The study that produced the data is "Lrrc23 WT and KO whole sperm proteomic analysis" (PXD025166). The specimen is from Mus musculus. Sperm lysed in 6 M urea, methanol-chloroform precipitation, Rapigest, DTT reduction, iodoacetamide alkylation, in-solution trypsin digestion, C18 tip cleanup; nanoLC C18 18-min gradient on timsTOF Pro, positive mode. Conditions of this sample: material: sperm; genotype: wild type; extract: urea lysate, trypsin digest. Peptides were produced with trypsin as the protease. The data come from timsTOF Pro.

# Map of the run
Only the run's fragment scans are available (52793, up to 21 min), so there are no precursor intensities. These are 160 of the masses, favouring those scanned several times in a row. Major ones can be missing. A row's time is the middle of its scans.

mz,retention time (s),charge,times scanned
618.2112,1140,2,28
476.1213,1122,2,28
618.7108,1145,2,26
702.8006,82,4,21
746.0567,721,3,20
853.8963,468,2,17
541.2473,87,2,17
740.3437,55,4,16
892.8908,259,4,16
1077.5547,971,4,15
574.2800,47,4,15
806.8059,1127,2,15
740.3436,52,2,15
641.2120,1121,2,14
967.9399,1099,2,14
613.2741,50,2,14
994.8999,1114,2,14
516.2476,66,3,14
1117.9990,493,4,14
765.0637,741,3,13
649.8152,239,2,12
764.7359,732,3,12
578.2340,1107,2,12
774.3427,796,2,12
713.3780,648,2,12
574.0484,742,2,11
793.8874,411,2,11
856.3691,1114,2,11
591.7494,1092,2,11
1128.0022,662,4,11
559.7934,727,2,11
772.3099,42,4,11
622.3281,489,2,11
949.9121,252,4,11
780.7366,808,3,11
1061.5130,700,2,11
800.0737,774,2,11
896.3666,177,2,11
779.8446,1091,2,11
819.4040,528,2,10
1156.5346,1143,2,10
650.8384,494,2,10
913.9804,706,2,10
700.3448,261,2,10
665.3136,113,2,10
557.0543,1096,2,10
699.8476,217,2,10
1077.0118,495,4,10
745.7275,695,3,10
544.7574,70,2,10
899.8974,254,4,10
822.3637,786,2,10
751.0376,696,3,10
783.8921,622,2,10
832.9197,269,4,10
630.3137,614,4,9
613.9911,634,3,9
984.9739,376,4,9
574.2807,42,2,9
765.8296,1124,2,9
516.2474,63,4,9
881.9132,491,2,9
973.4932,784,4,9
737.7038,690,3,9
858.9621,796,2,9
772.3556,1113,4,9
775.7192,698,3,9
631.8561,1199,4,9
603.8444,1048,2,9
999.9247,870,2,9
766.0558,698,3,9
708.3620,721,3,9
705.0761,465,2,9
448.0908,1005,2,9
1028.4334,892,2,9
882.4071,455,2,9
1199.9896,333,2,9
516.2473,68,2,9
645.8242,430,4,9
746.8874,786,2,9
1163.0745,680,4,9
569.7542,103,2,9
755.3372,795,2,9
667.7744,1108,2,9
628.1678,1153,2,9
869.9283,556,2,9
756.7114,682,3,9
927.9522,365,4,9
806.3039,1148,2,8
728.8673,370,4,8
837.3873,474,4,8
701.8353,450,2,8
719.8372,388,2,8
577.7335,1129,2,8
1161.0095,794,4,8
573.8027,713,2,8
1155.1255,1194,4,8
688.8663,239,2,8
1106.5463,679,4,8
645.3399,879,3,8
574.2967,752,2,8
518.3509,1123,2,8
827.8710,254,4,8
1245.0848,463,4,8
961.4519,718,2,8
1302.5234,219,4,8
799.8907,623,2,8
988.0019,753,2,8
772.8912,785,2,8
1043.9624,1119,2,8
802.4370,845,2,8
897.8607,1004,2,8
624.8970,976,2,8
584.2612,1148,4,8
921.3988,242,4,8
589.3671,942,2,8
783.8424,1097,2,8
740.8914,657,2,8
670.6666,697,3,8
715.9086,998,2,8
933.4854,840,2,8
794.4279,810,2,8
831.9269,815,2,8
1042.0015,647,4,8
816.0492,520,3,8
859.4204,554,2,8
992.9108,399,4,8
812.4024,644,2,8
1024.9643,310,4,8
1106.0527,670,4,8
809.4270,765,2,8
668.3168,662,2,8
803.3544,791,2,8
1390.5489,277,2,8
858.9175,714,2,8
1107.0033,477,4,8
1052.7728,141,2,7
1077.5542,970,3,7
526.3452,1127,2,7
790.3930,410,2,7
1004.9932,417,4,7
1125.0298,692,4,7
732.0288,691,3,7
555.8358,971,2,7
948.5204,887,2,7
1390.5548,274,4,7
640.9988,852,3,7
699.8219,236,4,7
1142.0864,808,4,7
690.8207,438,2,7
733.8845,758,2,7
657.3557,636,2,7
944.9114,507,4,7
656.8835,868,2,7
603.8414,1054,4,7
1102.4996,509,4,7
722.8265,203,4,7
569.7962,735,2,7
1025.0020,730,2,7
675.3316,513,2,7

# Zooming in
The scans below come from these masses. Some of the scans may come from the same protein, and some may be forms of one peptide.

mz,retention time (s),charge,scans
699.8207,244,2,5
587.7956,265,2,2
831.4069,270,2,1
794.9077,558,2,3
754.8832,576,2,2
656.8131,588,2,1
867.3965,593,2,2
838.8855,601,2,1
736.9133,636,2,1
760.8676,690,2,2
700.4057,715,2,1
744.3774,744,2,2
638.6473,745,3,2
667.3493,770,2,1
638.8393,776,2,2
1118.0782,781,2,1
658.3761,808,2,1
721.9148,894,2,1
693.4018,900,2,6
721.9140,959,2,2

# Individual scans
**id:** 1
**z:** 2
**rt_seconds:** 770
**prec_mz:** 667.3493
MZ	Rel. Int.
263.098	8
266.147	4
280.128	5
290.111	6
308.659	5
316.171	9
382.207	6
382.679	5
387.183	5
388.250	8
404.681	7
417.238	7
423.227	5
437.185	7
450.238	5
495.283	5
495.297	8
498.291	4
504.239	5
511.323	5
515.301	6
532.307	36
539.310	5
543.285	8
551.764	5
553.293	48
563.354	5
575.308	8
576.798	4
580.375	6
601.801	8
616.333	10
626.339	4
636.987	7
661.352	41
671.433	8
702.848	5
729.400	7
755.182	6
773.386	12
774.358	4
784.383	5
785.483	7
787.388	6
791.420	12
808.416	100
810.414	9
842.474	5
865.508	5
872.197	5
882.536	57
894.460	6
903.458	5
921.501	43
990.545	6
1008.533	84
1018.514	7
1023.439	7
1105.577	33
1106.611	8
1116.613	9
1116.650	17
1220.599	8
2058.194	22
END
Fragment annotation: no assignments
Plausible peptides: no confident match

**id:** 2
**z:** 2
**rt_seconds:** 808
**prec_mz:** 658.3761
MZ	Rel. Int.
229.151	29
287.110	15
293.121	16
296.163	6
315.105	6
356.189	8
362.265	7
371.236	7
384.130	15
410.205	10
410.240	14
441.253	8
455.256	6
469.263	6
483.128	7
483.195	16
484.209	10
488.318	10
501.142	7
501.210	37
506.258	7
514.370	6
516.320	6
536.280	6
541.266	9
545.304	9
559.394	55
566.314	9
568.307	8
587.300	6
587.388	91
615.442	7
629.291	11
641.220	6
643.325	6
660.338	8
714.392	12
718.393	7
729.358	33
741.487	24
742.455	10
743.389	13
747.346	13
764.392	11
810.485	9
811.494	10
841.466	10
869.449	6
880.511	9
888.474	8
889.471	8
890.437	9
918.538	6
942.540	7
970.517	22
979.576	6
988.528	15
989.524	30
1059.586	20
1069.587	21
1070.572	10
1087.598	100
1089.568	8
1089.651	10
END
Fragment annotation:
y2: 229.151
b7 2+: 371.236
b4: 488.318
int PGC[+57.0215]SV: 501.210
a5: 559.394
b5: 587.388
y7: 729.358
b9-H2O: 970.517
b9: 988.528
b10-H2O: 1069.587
b10-NH3: 1070.572
b10: 1087.598
Plausible peptides:
1. KIVFVPGC[+57.0215]SVPL, fair, 75%
Protein: Arginine--tRNA ligase, cytoplasmic (Rars1, Q9D0I9), if the peptide is right

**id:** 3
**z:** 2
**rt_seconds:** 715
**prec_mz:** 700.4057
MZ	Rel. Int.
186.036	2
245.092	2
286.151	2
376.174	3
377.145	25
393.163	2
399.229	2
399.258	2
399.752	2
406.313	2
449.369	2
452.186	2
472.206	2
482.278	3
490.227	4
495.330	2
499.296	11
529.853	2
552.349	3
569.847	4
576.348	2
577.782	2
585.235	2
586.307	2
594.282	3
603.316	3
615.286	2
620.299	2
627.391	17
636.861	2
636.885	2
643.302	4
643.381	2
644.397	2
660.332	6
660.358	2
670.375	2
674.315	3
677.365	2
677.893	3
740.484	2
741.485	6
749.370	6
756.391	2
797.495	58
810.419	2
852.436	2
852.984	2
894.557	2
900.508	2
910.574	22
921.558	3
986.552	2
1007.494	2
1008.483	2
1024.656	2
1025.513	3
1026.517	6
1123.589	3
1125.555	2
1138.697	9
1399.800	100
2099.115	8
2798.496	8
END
Fragment annotation:
y2-NH3: 286.151
b3: 377.145
y7 2+: 399.258
b4: 490.227
y4: 499.296
y10 2+: 569.847
b5: 603.316
y5: 627.391
y11 2+: 643.381
b6: 660.332
y6: 740.484
y7: 797.495
y8: 910.574
y10: 1138.697
parent: 1399.800
Plausible peptides:
1. [+57.0215]-GFDILGIKPVQR, good, 85%
Protein: Arginine--tRNA ligase, cytoplasmic (Rars1, Q9D0I9)

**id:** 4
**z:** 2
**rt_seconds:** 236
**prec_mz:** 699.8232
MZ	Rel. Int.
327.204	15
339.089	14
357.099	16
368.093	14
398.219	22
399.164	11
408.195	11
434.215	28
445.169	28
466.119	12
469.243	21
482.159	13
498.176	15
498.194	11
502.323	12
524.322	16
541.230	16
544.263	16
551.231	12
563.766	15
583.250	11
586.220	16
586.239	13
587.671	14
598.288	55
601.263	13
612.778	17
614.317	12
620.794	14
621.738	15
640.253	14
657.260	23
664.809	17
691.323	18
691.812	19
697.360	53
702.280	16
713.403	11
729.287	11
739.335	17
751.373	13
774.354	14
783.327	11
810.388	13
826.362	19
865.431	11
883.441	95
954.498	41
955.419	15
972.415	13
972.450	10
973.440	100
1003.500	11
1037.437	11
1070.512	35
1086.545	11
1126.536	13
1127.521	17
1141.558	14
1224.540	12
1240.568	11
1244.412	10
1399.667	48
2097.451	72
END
Fragment annotation:
y3: 398.219
b5: 445.169
y4: 469.243
b6-H2O: 498.194
y10 2+: 563.766
y5: 598.288
y11 2+: 620.794
parent-NH3 2+: 691.323
y6: 697.360
b7: 702.280
b8-H2O: 783.327
y7-H2O: 865.431
y7: 883.441
y10: 1126.536
y11: 1240.568
Plausible peptides:
1. ASNGDAWVEAH[+57.0215]GK, fair, 70%
Protein: Stress-70 protein, mitochondrial (Hspa9, P38647), if the peptide is right

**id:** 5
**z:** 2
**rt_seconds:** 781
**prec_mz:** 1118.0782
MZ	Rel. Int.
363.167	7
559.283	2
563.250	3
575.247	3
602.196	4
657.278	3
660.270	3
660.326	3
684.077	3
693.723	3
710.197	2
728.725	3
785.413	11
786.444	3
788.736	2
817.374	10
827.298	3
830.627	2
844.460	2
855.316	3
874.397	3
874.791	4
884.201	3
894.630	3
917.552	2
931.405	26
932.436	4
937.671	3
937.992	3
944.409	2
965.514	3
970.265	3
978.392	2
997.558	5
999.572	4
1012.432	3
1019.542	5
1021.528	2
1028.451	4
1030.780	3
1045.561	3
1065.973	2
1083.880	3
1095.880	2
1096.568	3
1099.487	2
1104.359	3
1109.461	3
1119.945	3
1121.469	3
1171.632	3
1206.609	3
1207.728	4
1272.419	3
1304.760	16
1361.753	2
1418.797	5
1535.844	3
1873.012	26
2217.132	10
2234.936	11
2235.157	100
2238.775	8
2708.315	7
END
Fragment annotation:
b3: 363.167
b5: 575.247
y7: 785.413
b7: 817.374
b8: 931.405
y9: 997.558
b9: 1028.451
y19-NH3 2+: 1045.561
y11: 1207.728
y12: 1304.760
y13: 1418.797
y17: 1873.012
parent: 2235.157
Plausible peptides:
1. [+57.0215]-AAYPDLENPPLIVTPSQQPK, tentative, 40%
Protein: Arginine--tRNA ligase, cytoplasmic (Rars1, Q9D0I9), if the peptide is right

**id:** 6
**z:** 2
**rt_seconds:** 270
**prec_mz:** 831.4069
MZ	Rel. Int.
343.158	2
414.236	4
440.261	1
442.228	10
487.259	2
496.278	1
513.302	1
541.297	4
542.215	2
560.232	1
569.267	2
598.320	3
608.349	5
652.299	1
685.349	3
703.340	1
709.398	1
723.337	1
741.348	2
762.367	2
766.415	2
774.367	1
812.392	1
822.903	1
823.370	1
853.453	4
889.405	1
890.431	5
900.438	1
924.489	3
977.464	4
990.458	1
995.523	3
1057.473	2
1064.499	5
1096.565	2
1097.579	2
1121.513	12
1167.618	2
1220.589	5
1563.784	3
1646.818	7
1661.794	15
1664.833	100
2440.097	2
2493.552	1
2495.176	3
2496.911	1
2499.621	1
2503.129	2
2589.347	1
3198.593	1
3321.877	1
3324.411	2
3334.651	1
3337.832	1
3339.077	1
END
Fragment annotation:
b3: 343.158
a4: 414.236
b4: 442.228
a5: 513.302
b5: 541.297
b6: 598.320
b7: 685.349
y7: 762.367
parent-NH3 2+: 822.903
y9: 890.431
b10: 900.438
y10: 977.464
y11: 1064.499
y12: 1121.513
y13: 1220.589
parent: 1661.794
Plausible peptides:
1. [+57.0215]-IGDVVGSSGANQQTSGK, speculative, 35%
Protein: Phospholipase A-2-activating protein (Plaa, P27612), if the peptide is right

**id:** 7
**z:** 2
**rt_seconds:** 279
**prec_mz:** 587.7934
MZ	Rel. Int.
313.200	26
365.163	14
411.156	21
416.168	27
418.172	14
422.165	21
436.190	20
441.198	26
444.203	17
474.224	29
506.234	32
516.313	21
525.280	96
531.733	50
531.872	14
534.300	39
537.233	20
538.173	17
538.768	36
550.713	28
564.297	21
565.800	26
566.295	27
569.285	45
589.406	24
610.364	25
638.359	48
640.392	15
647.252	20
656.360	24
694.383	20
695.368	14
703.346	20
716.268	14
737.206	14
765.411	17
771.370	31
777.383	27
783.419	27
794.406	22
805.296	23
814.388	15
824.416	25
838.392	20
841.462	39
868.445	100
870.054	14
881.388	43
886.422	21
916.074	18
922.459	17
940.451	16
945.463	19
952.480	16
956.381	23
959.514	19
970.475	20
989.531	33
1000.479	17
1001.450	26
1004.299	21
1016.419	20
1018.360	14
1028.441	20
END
Fragment annotation:
b2: 313.200
y3-H2O: 418.172
y3: 436.190
b8-NH3 2+: 506.234
b4: 525.280
y4: 537.233
b5: 638.359
b7: 868.445
Plausible peptides:
1. [+57.0215]-RVPDITEC[+57.0215]K, speculative, 30%
Protein: NADH dehydrogenase [ubiquinone] 1 beta subcomplex subunit 10 (Ndufb10, Q9DCS9), if the peptide is right

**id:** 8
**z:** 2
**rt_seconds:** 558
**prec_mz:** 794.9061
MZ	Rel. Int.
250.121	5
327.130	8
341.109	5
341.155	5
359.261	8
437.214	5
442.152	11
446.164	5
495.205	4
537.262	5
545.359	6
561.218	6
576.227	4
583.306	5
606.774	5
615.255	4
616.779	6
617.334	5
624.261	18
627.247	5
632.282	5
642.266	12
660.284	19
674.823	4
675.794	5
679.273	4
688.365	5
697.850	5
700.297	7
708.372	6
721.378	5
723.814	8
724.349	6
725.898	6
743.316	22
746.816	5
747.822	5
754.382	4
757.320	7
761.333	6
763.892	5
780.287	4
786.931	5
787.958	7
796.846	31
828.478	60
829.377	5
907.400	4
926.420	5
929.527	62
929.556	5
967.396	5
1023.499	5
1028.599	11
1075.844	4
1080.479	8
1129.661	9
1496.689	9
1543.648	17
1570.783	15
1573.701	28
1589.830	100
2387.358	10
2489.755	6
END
Fragment annotation:
b4-H2O: 327.130
y3: 359.261
b5-H2O: 442.152
y5: 545.359
b6: 561.218
int PDASVL: 583.306
b7-H2O: 642.266
b7: 660.284
y15-H2O 2+: 721.378
b8-H2O: 743.316
b8: 761.333
y8: 828.478
y9: 929.527
y10: 1028.599
y11: 1129.661
Plausible peptides:
1. EGTGDTVTPDASVLVK, good, 90%
Protein: Inactive peptidyl-prolyl cis-trans isomerase FKBP6 (Fkbp6, Q91XW8)

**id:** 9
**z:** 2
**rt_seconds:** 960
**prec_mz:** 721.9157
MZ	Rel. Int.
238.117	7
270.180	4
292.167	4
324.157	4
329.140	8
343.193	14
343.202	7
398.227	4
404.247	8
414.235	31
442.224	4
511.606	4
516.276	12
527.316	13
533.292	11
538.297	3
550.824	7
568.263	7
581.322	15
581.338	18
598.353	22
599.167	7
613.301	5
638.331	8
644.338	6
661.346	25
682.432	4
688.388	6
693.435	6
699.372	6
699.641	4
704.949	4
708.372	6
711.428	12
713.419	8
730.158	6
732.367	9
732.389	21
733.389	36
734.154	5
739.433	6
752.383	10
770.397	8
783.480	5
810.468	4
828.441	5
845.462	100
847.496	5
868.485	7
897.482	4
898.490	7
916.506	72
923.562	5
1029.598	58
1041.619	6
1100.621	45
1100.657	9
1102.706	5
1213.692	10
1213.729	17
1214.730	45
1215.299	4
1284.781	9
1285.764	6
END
Fragment annotation:
b3: 343.202
y4: 404.247
b4: 414.235
y5-NH3: 516.276
b5: 527.316
y5: 533.292
y11 2+: 550.824
b6: 598.353
y6-NH3: 644.338
y6: 661.346
b7-H2O: 693.435
b7: 711.428
y7: 732.389
y8-NH3: 828.441
y8: 845.462
y9-H2O: 898.490
y9: 916.506
y10: 1029.598
y11: 1100.621
y12: 1213.729
Plausible peptides:
1. [+57.0215]-TALALAIAQELGSK, fair, 70%
Protein: RuvB-like 1 (Ruvbl1, P60122), if the peptide is right

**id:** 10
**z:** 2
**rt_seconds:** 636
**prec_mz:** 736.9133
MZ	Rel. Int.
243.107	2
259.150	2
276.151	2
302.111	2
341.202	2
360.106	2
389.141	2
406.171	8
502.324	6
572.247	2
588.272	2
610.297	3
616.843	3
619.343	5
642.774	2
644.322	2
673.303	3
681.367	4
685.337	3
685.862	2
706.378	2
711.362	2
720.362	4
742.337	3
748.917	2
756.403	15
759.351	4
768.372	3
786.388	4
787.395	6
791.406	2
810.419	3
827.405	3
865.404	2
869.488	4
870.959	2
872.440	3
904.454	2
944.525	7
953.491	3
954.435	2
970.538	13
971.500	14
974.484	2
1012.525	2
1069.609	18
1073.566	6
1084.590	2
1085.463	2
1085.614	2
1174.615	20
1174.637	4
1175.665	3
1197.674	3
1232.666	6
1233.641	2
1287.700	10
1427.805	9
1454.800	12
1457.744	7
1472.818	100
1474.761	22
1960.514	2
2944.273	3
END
Fragment annotation:
y2: 276.151
y4: 502.324
b5: 644.322
b6: 759.351
b7: 872.440
y8: 944.525
b8-H2O: 953.491
b8: 971.500
y9: 1073.566
b9: 1084.590
y10: 1174.615
b10: 1197.674
y11: 1287.700
parent: 1472.818
Plausible peptides:
1. [+57.0215]-KLTEDDLVLLEK, tentative, 60%
2. K[+57.0215]LTEDDLVLLEK, speculative, 25%
The site of the modification is ambiguous.
Protein: Phospholipase A-2-activating protein (Plaa, P27612)

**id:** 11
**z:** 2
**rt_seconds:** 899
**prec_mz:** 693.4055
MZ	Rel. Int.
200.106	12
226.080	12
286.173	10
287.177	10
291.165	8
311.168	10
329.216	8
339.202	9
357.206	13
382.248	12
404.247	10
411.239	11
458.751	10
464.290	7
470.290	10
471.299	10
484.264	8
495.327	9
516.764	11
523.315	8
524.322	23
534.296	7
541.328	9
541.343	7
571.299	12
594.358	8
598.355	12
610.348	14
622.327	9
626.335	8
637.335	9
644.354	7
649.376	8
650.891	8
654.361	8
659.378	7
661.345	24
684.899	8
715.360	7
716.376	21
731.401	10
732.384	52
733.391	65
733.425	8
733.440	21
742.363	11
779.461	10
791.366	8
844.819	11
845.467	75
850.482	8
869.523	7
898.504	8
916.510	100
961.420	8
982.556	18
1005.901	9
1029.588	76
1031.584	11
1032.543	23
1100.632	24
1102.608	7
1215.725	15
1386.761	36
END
Fragment annotation:
b3: 286.173
y3: 291.165
a4: 329.216
b4-H2O: 339.202
b4: 357.206
y4: 404.247
y9 2+: 458.751
b5: 470.290
b6-H2O: 523.315
b6: 541.328
y12-H2O 2+: 598.355
y6: 661.345
parent-NH3 2+: 684.899
y7-NH3: 715.360
y7: 732.384
y8: 845.467
y9-H2O: 898.504
y9: 916.510
b10: 982.556
y10: 1029.588
y11: 1100.632
Plausible peptides:
1. TALALAIAQELGSK, firm, 99%
Protein: RuvB-like 1 (Ruvbl1, P60122)

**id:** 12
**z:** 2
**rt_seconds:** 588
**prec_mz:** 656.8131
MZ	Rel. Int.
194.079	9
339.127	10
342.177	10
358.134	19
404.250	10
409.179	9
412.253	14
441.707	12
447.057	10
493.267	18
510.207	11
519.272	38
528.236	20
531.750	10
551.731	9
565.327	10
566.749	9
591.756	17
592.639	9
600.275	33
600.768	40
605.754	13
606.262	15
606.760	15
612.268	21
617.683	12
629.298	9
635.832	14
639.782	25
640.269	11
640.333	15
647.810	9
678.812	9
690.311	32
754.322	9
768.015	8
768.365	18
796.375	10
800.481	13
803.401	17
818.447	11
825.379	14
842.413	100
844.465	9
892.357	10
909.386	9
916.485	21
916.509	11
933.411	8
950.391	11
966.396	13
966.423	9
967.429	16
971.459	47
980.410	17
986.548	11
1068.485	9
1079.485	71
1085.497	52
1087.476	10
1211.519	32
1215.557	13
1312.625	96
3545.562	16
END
Fragment annotation:
b3: 342.177
int NNE: 358.134
y4: 404.250
int WHDA: 510.207
y5: 519.272
y10-NH3 2+: 591.756
y10 2+: 600.275
b5-NH3: 640.269
parent-H2O 2+: 647.810
y7-NH3: 825.379
y7: 842.413
b7-NH3: 892.357
b7: 909.386
y8: 971.459
b8: 980.410
y9-NH3: 1068.485
b9: 1079.485
y9: 1085.497
parent: 1312.625
Plausible peptides:
1. INNEWHDAVSK, firm, 99%
Protein: Aldehyde dehydrogenase X, mitochondrial (Aldh1b1, Q9CZS1)

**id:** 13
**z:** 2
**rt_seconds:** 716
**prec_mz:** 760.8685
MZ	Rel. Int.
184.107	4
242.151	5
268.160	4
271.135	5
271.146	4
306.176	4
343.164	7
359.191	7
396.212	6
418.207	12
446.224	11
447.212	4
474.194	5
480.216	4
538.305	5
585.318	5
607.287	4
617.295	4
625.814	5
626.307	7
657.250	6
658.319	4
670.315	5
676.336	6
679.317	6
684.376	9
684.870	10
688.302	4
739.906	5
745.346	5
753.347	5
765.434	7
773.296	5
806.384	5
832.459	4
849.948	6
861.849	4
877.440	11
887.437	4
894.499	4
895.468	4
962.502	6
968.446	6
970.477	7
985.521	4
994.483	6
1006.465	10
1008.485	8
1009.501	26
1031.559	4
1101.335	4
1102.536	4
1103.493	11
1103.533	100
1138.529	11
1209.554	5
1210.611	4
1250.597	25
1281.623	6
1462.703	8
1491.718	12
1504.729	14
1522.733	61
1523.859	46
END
Fragment annotation:
b2: 271.135
y3: 359.191
b3: 418.207
y4: 446.224
y11-NH3 2+: 617.295
y11 2+: 625.814
int PENGFL: 658.319
y8: 877.440
y9: 1006.465
y10: 1103.533
y11: 1250.597
Plausible peptides:
1. [+57.0215]-VNFPENGFLSPDK, fair, 65%
Protein: DnaJ homolog subfamily A member 1 (Dnaja1, P63037), if the peptide is right

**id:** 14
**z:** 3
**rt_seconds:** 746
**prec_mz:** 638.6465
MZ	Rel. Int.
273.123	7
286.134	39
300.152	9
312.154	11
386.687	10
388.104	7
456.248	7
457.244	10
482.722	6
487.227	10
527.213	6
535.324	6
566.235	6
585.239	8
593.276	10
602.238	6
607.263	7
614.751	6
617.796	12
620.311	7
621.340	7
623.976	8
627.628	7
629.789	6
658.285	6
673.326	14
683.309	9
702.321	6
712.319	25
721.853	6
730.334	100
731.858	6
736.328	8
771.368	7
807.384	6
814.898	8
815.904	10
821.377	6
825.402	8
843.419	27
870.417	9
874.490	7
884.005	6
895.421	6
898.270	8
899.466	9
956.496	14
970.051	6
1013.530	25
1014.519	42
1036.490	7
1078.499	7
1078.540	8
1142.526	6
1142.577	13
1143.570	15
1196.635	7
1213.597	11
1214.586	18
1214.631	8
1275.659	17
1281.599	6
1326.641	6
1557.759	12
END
Fragment annotation:
b2: 286.134
int EAV: 300.152
b4: 456.248
y5: 593.276
b6-H2O: 683.309
y6-H2O: 712.319
y6: 730.334
y15 2+: 814.898
y7-H2O: 825.402
y7: 843.419
y16-H2O 2+: 870.417
y8: 956.496
y9: 1013.530
y10: 1142.577
y11: 1213.597
y12-H2O: 1326.641
y14: 1557.759
Plausible peptides:
1. [+57.0215]-VEAVNMAEGIIHDTETK, tentative, 60%
2. VE[+57.0215]AVNMAEGIIHDTETK, speculative, 10%
The site of the modification is ambiguous.
Protein: Stress-70 protein, mitochondrial (Hspa9, P38647), if the peptide is right

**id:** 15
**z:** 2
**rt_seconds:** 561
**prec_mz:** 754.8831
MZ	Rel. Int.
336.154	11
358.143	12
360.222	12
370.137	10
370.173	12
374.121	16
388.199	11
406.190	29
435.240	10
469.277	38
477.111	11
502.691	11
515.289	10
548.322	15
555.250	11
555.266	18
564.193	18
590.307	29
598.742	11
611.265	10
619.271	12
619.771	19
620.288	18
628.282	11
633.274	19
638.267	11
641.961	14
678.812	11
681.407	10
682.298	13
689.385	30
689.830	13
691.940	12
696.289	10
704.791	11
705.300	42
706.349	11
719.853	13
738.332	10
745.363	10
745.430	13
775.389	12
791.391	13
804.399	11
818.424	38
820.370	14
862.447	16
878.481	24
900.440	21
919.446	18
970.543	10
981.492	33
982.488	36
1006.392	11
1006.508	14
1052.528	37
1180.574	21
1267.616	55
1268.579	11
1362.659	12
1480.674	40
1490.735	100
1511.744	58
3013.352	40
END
Fragment annotation:
y3: 406.190
y5: 590.307
y6: 689.385
y7: 818.424
b7: 820.370
b8: 919.446
y8: 981.492
y8 M+1: 982.488
y9: 1052.528
y10: 1180.574
y11: 1267.616
b12: 1362.659
Plausible peptides:
1. QISQAYEVLAD[+57.0215]SK, fair, 70%
Protein: DnaJ homolog subfamily A member 1 (Dnaja1, P63037), if the peptide is right

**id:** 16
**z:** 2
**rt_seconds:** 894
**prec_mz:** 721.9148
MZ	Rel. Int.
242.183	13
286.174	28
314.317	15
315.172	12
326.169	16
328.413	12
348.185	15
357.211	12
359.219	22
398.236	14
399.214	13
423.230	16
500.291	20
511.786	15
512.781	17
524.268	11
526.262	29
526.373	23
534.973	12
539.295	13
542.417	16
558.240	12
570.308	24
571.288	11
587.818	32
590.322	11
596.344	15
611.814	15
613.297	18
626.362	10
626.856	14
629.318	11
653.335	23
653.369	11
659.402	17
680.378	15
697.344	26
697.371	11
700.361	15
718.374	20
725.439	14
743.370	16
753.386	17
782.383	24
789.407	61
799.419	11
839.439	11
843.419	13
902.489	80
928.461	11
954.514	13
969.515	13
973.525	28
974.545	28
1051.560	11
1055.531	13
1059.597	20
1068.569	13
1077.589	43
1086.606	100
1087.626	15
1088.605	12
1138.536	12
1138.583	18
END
Fragment annotation:
b3: 286.174
b4: 357.211
y6-H2O: 700.361
y6: 718.374
y7: 789.407
y8: 902.489
y9: 973.525
y10: 1086.606
Plausible peptides:
1. TALALAIAQE[+57.0215]LGSK, speculative, 35%
2. TALALAIAQELGSK[+57.0215], speculative, 25%
The site of the modification is ambiguous.
Protein: RuvB-like 1 (Ruvbl1, P60122), if the peptide is right

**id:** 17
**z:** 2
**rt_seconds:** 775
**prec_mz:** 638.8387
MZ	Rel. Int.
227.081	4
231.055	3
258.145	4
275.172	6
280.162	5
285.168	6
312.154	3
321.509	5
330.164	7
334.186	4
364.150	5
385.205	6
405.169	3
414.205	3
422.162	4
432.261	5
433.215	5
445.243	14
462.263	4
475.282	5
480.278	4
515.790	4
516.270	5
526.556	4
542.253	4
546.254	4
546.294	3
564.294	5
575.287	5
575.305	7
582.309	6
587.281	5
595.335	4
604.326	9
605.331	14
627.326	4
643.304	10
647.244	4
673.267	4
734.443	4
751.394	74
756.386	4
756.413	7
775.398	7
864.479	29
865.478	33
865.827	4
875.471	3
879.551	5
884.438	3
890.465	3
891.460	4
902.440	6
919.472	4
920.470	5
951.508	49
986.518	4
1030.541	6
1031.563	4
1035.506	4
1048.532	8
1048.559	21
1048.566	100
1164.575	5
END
Fragment annotation:
y2-NH3: 258.145
y2: 275.172
int ESL-H2O: 312.154
int ESL: 330.164
int FES: 364.150
int PSIF: 445.243
y4: 475.282
y9-NH3 2+: 516.270
y10 2+: 582.309
y5: 604.326
y6: 751.394
y7: 864.479
y8: 951.508
y9-H2O: 1030.541
y9: 1048.566
Plausible peptides:
1. LDPSIFESLQK, firm, 99%
Protein: RuvB-like 1 (Ruvbl1, P60122)

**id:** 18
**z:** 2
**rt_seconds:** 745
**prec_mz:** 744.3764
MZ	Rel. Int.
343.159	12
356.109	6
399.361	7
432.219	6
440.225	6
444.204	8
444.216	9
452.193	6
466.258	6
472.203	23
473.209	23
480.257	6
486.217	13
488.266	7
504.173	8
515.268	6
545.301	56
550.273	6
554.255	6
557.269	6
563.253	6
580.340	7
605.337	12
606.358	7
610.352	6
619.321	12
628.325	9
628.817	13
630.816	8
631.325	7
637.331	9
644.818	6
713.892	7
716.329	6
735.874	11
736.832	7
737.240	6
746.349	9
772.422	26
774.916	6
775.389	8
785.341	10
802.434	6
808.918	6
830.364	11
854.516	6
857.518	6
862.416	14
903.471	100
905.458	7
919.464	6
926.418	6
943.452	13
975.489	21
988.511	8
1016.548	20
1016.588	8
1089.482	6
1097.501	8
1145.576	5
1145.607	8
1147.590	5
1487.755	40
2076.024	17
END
Fragment annotation:
b3: 343.159
y3: 432.219
b4: 472.203
int DQEI: 486.217
y4: 545.301
y10-H2O 2+: 628.325
y10-NH3 2+: 628.817
y10 2+: 637.331
b6: 716.329
parent-NH3 2+: 735.874
y6: 772.422
b7: 830.364
y7: 903.471
b8-NH3: 926.418
b8: 943.452
y8: 1016.548
y9: 1145.607
parent: 1487.755
Plausible peptides:
1. VDQEIMNIIQER, firm, 99%
Protein: NADH dehydrogenase [ubiquinone] 1 beta subcomplex subunit 10 (Ndufb10, Q9DCS9)

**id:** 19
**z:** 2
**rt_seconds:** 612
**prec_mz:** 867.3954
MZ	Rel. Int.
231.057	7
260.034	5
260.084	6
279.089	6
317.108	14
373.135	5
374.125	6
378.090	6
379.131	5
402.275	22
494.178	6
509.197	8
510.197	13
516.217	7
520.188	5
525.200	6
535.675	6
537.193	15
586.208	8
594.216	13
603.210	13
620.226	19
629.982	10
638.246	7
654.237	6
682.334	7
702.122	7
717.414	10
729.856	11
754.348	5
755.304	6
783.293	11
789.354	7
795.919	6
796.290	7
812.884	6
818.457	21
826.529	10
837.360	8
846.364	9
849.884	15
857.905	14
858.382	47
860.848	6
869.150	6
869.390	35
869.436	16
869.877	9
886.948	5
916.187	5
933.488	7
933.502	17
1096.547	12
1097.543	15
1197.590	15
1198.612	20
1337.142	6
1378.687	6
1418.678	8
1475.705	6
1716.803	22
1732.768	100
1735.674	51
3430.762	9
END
Fragment annotation:
b2: 260.084
b3: 317.108
b4: 374.125
y4: 402.275
a5: 509.197
b5: 537.193
b6-H2O: 620.226
b6: 638.246
y7: 717.414
b7-H2O: 783.293
y8: 818.457
parent-H2O 2+: 858.382
y9: 933.488
y10: 1096.547
y10 M+1: 1097.543
y11: 1197.590
Plausible peptides:
1. [+57.0215]-SDGGYTYDTSDLAAIK, fair, 70%
Protein: Arginine--tRNA ligase, cytoplasmic (Rars1, Q9D0I9), if the peptide is right

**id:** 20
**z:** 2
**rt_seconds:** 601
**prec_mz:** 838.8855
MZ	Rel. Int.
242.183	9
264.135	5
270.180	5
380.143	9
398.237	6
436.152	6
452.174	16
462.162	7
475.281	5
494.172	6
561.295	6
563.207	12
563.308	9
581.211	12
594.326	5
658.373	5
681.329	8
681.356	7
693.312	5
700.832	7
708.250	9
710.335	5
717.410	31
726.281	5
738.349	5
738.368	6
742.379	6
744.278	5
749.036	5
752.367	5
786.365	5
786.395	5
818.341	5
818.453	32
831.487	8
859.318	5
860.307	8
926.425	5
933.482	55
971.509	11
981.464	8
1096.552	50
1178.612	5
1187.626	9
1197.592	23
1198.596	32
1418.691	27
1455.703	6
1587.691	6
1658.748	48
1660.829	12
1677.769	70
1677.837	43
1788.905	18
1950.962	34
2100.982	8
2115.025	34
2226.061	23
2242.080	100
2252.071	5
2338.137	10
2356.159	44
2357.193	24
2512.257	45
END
Fragment annotation:
y2-H2O: 242.183
int TYD: 380.143
b5-H2O: 462.162
b6-H2O: 563.207
b6: 581.211
y13-NH3 2+: 700.832
y7: 717.410
b7: 744.278
y15-H2O 2+: 786.365
y8: 818.453
y9: 933.482
y10: 1096.552
y11: 1197.592
y11 M+1: 1198.596
Plausible peptides:
1. SDGGYTYDTSDLAAIK, good, 90%
Protein: Arginine--tRNA ligase, cytoplasmic (Rars1, Q9D0I9)

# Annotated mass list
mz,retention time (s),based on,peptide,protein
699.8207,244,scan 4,ASNGDAWVEAH[+57.0215]GK (uncertain),"Hspa9, if the peptide is right"
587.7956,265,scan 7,[+57.0215]-RVPDITEC[+57.0215]K (only a guess),"Ndufb10, if the peptide is right"
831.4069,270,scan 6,[+57.0215]-IGDVVGSSGANQQTSGK (only a guess),"Plaa, if the peptide is right"
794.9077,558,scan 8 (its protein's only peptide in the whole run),EGTGDTVTPDASVLVK,Fkbp6 (rests on one peptide)
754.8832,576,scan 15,QISQAYEVLAD[+57.0215]SK (uncertain),"Dnaja1, if the peptide is right"
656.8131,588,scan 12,INNEWHDAVSK,Aldh1b1
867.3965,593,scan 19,[+57.0215]-SDGGYTYDTSDLAAIK (uncertain),"Rars1, if the peptide is right"
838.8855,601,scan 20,SDGGYTYDTSDLAAIK,Rars1
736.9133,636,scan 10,[+57.0215]-KLTEDDLVLLEK (site uncertain),Plaa
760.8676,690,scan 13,[+57.0215]-VNFPENGFLSPDK (uncertain),"Dnaja1, if the peptide is right"
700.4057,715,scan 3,[+57.0215]-GFDILGIKPVQR,Rars1
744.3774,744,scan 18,VDQEIMNIIQER,Ndufb10
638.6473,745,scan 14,[+57.0215]-VEAVNMAEGIIHDTETK (uncertain),"Hspa9, if the peptide is right"
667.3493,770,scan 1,unassigned,-
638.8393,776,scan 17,LDPSIFESLQK,Ruvbl1
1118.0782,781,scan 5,[+57.0215]-AAYPDLENPPLIVTPSQQPK (only a guess),"Rars1, if the peptide is right"
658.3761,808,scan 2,KIVFVPGC[+57.0215]SVPL (uncertain),"Rars1, if the peptide is right"
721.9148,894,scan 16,TALALAIAQE[+57.0215]LGSK (only a guess),"Ruvbl1, if the peptide is right"
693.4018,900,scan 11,TALALAIAQELGSK,Ruvbl1
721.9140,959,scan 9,[+57.0215]-TALALAIAQELGSK (uncertain),"Ruvbl1, if the peptide is right"

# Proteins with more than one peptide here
- Scans 3 and 20: 2 peptides of Arginine--tRNA ligase, cytoplasmic (Rars1, Q9D0I9). These scans cover residues 378-393 and 648-659 of its 660 residues. Scans 2, 5 and 19 may belong here too.
- Scans 11 and 17: 2 peptides of RuvB-like 1 (Ruvbl1, P60122). These scans cover residues 77-90 and 172-182 of its 456 residues. Scans 9 and 16 may belong here too.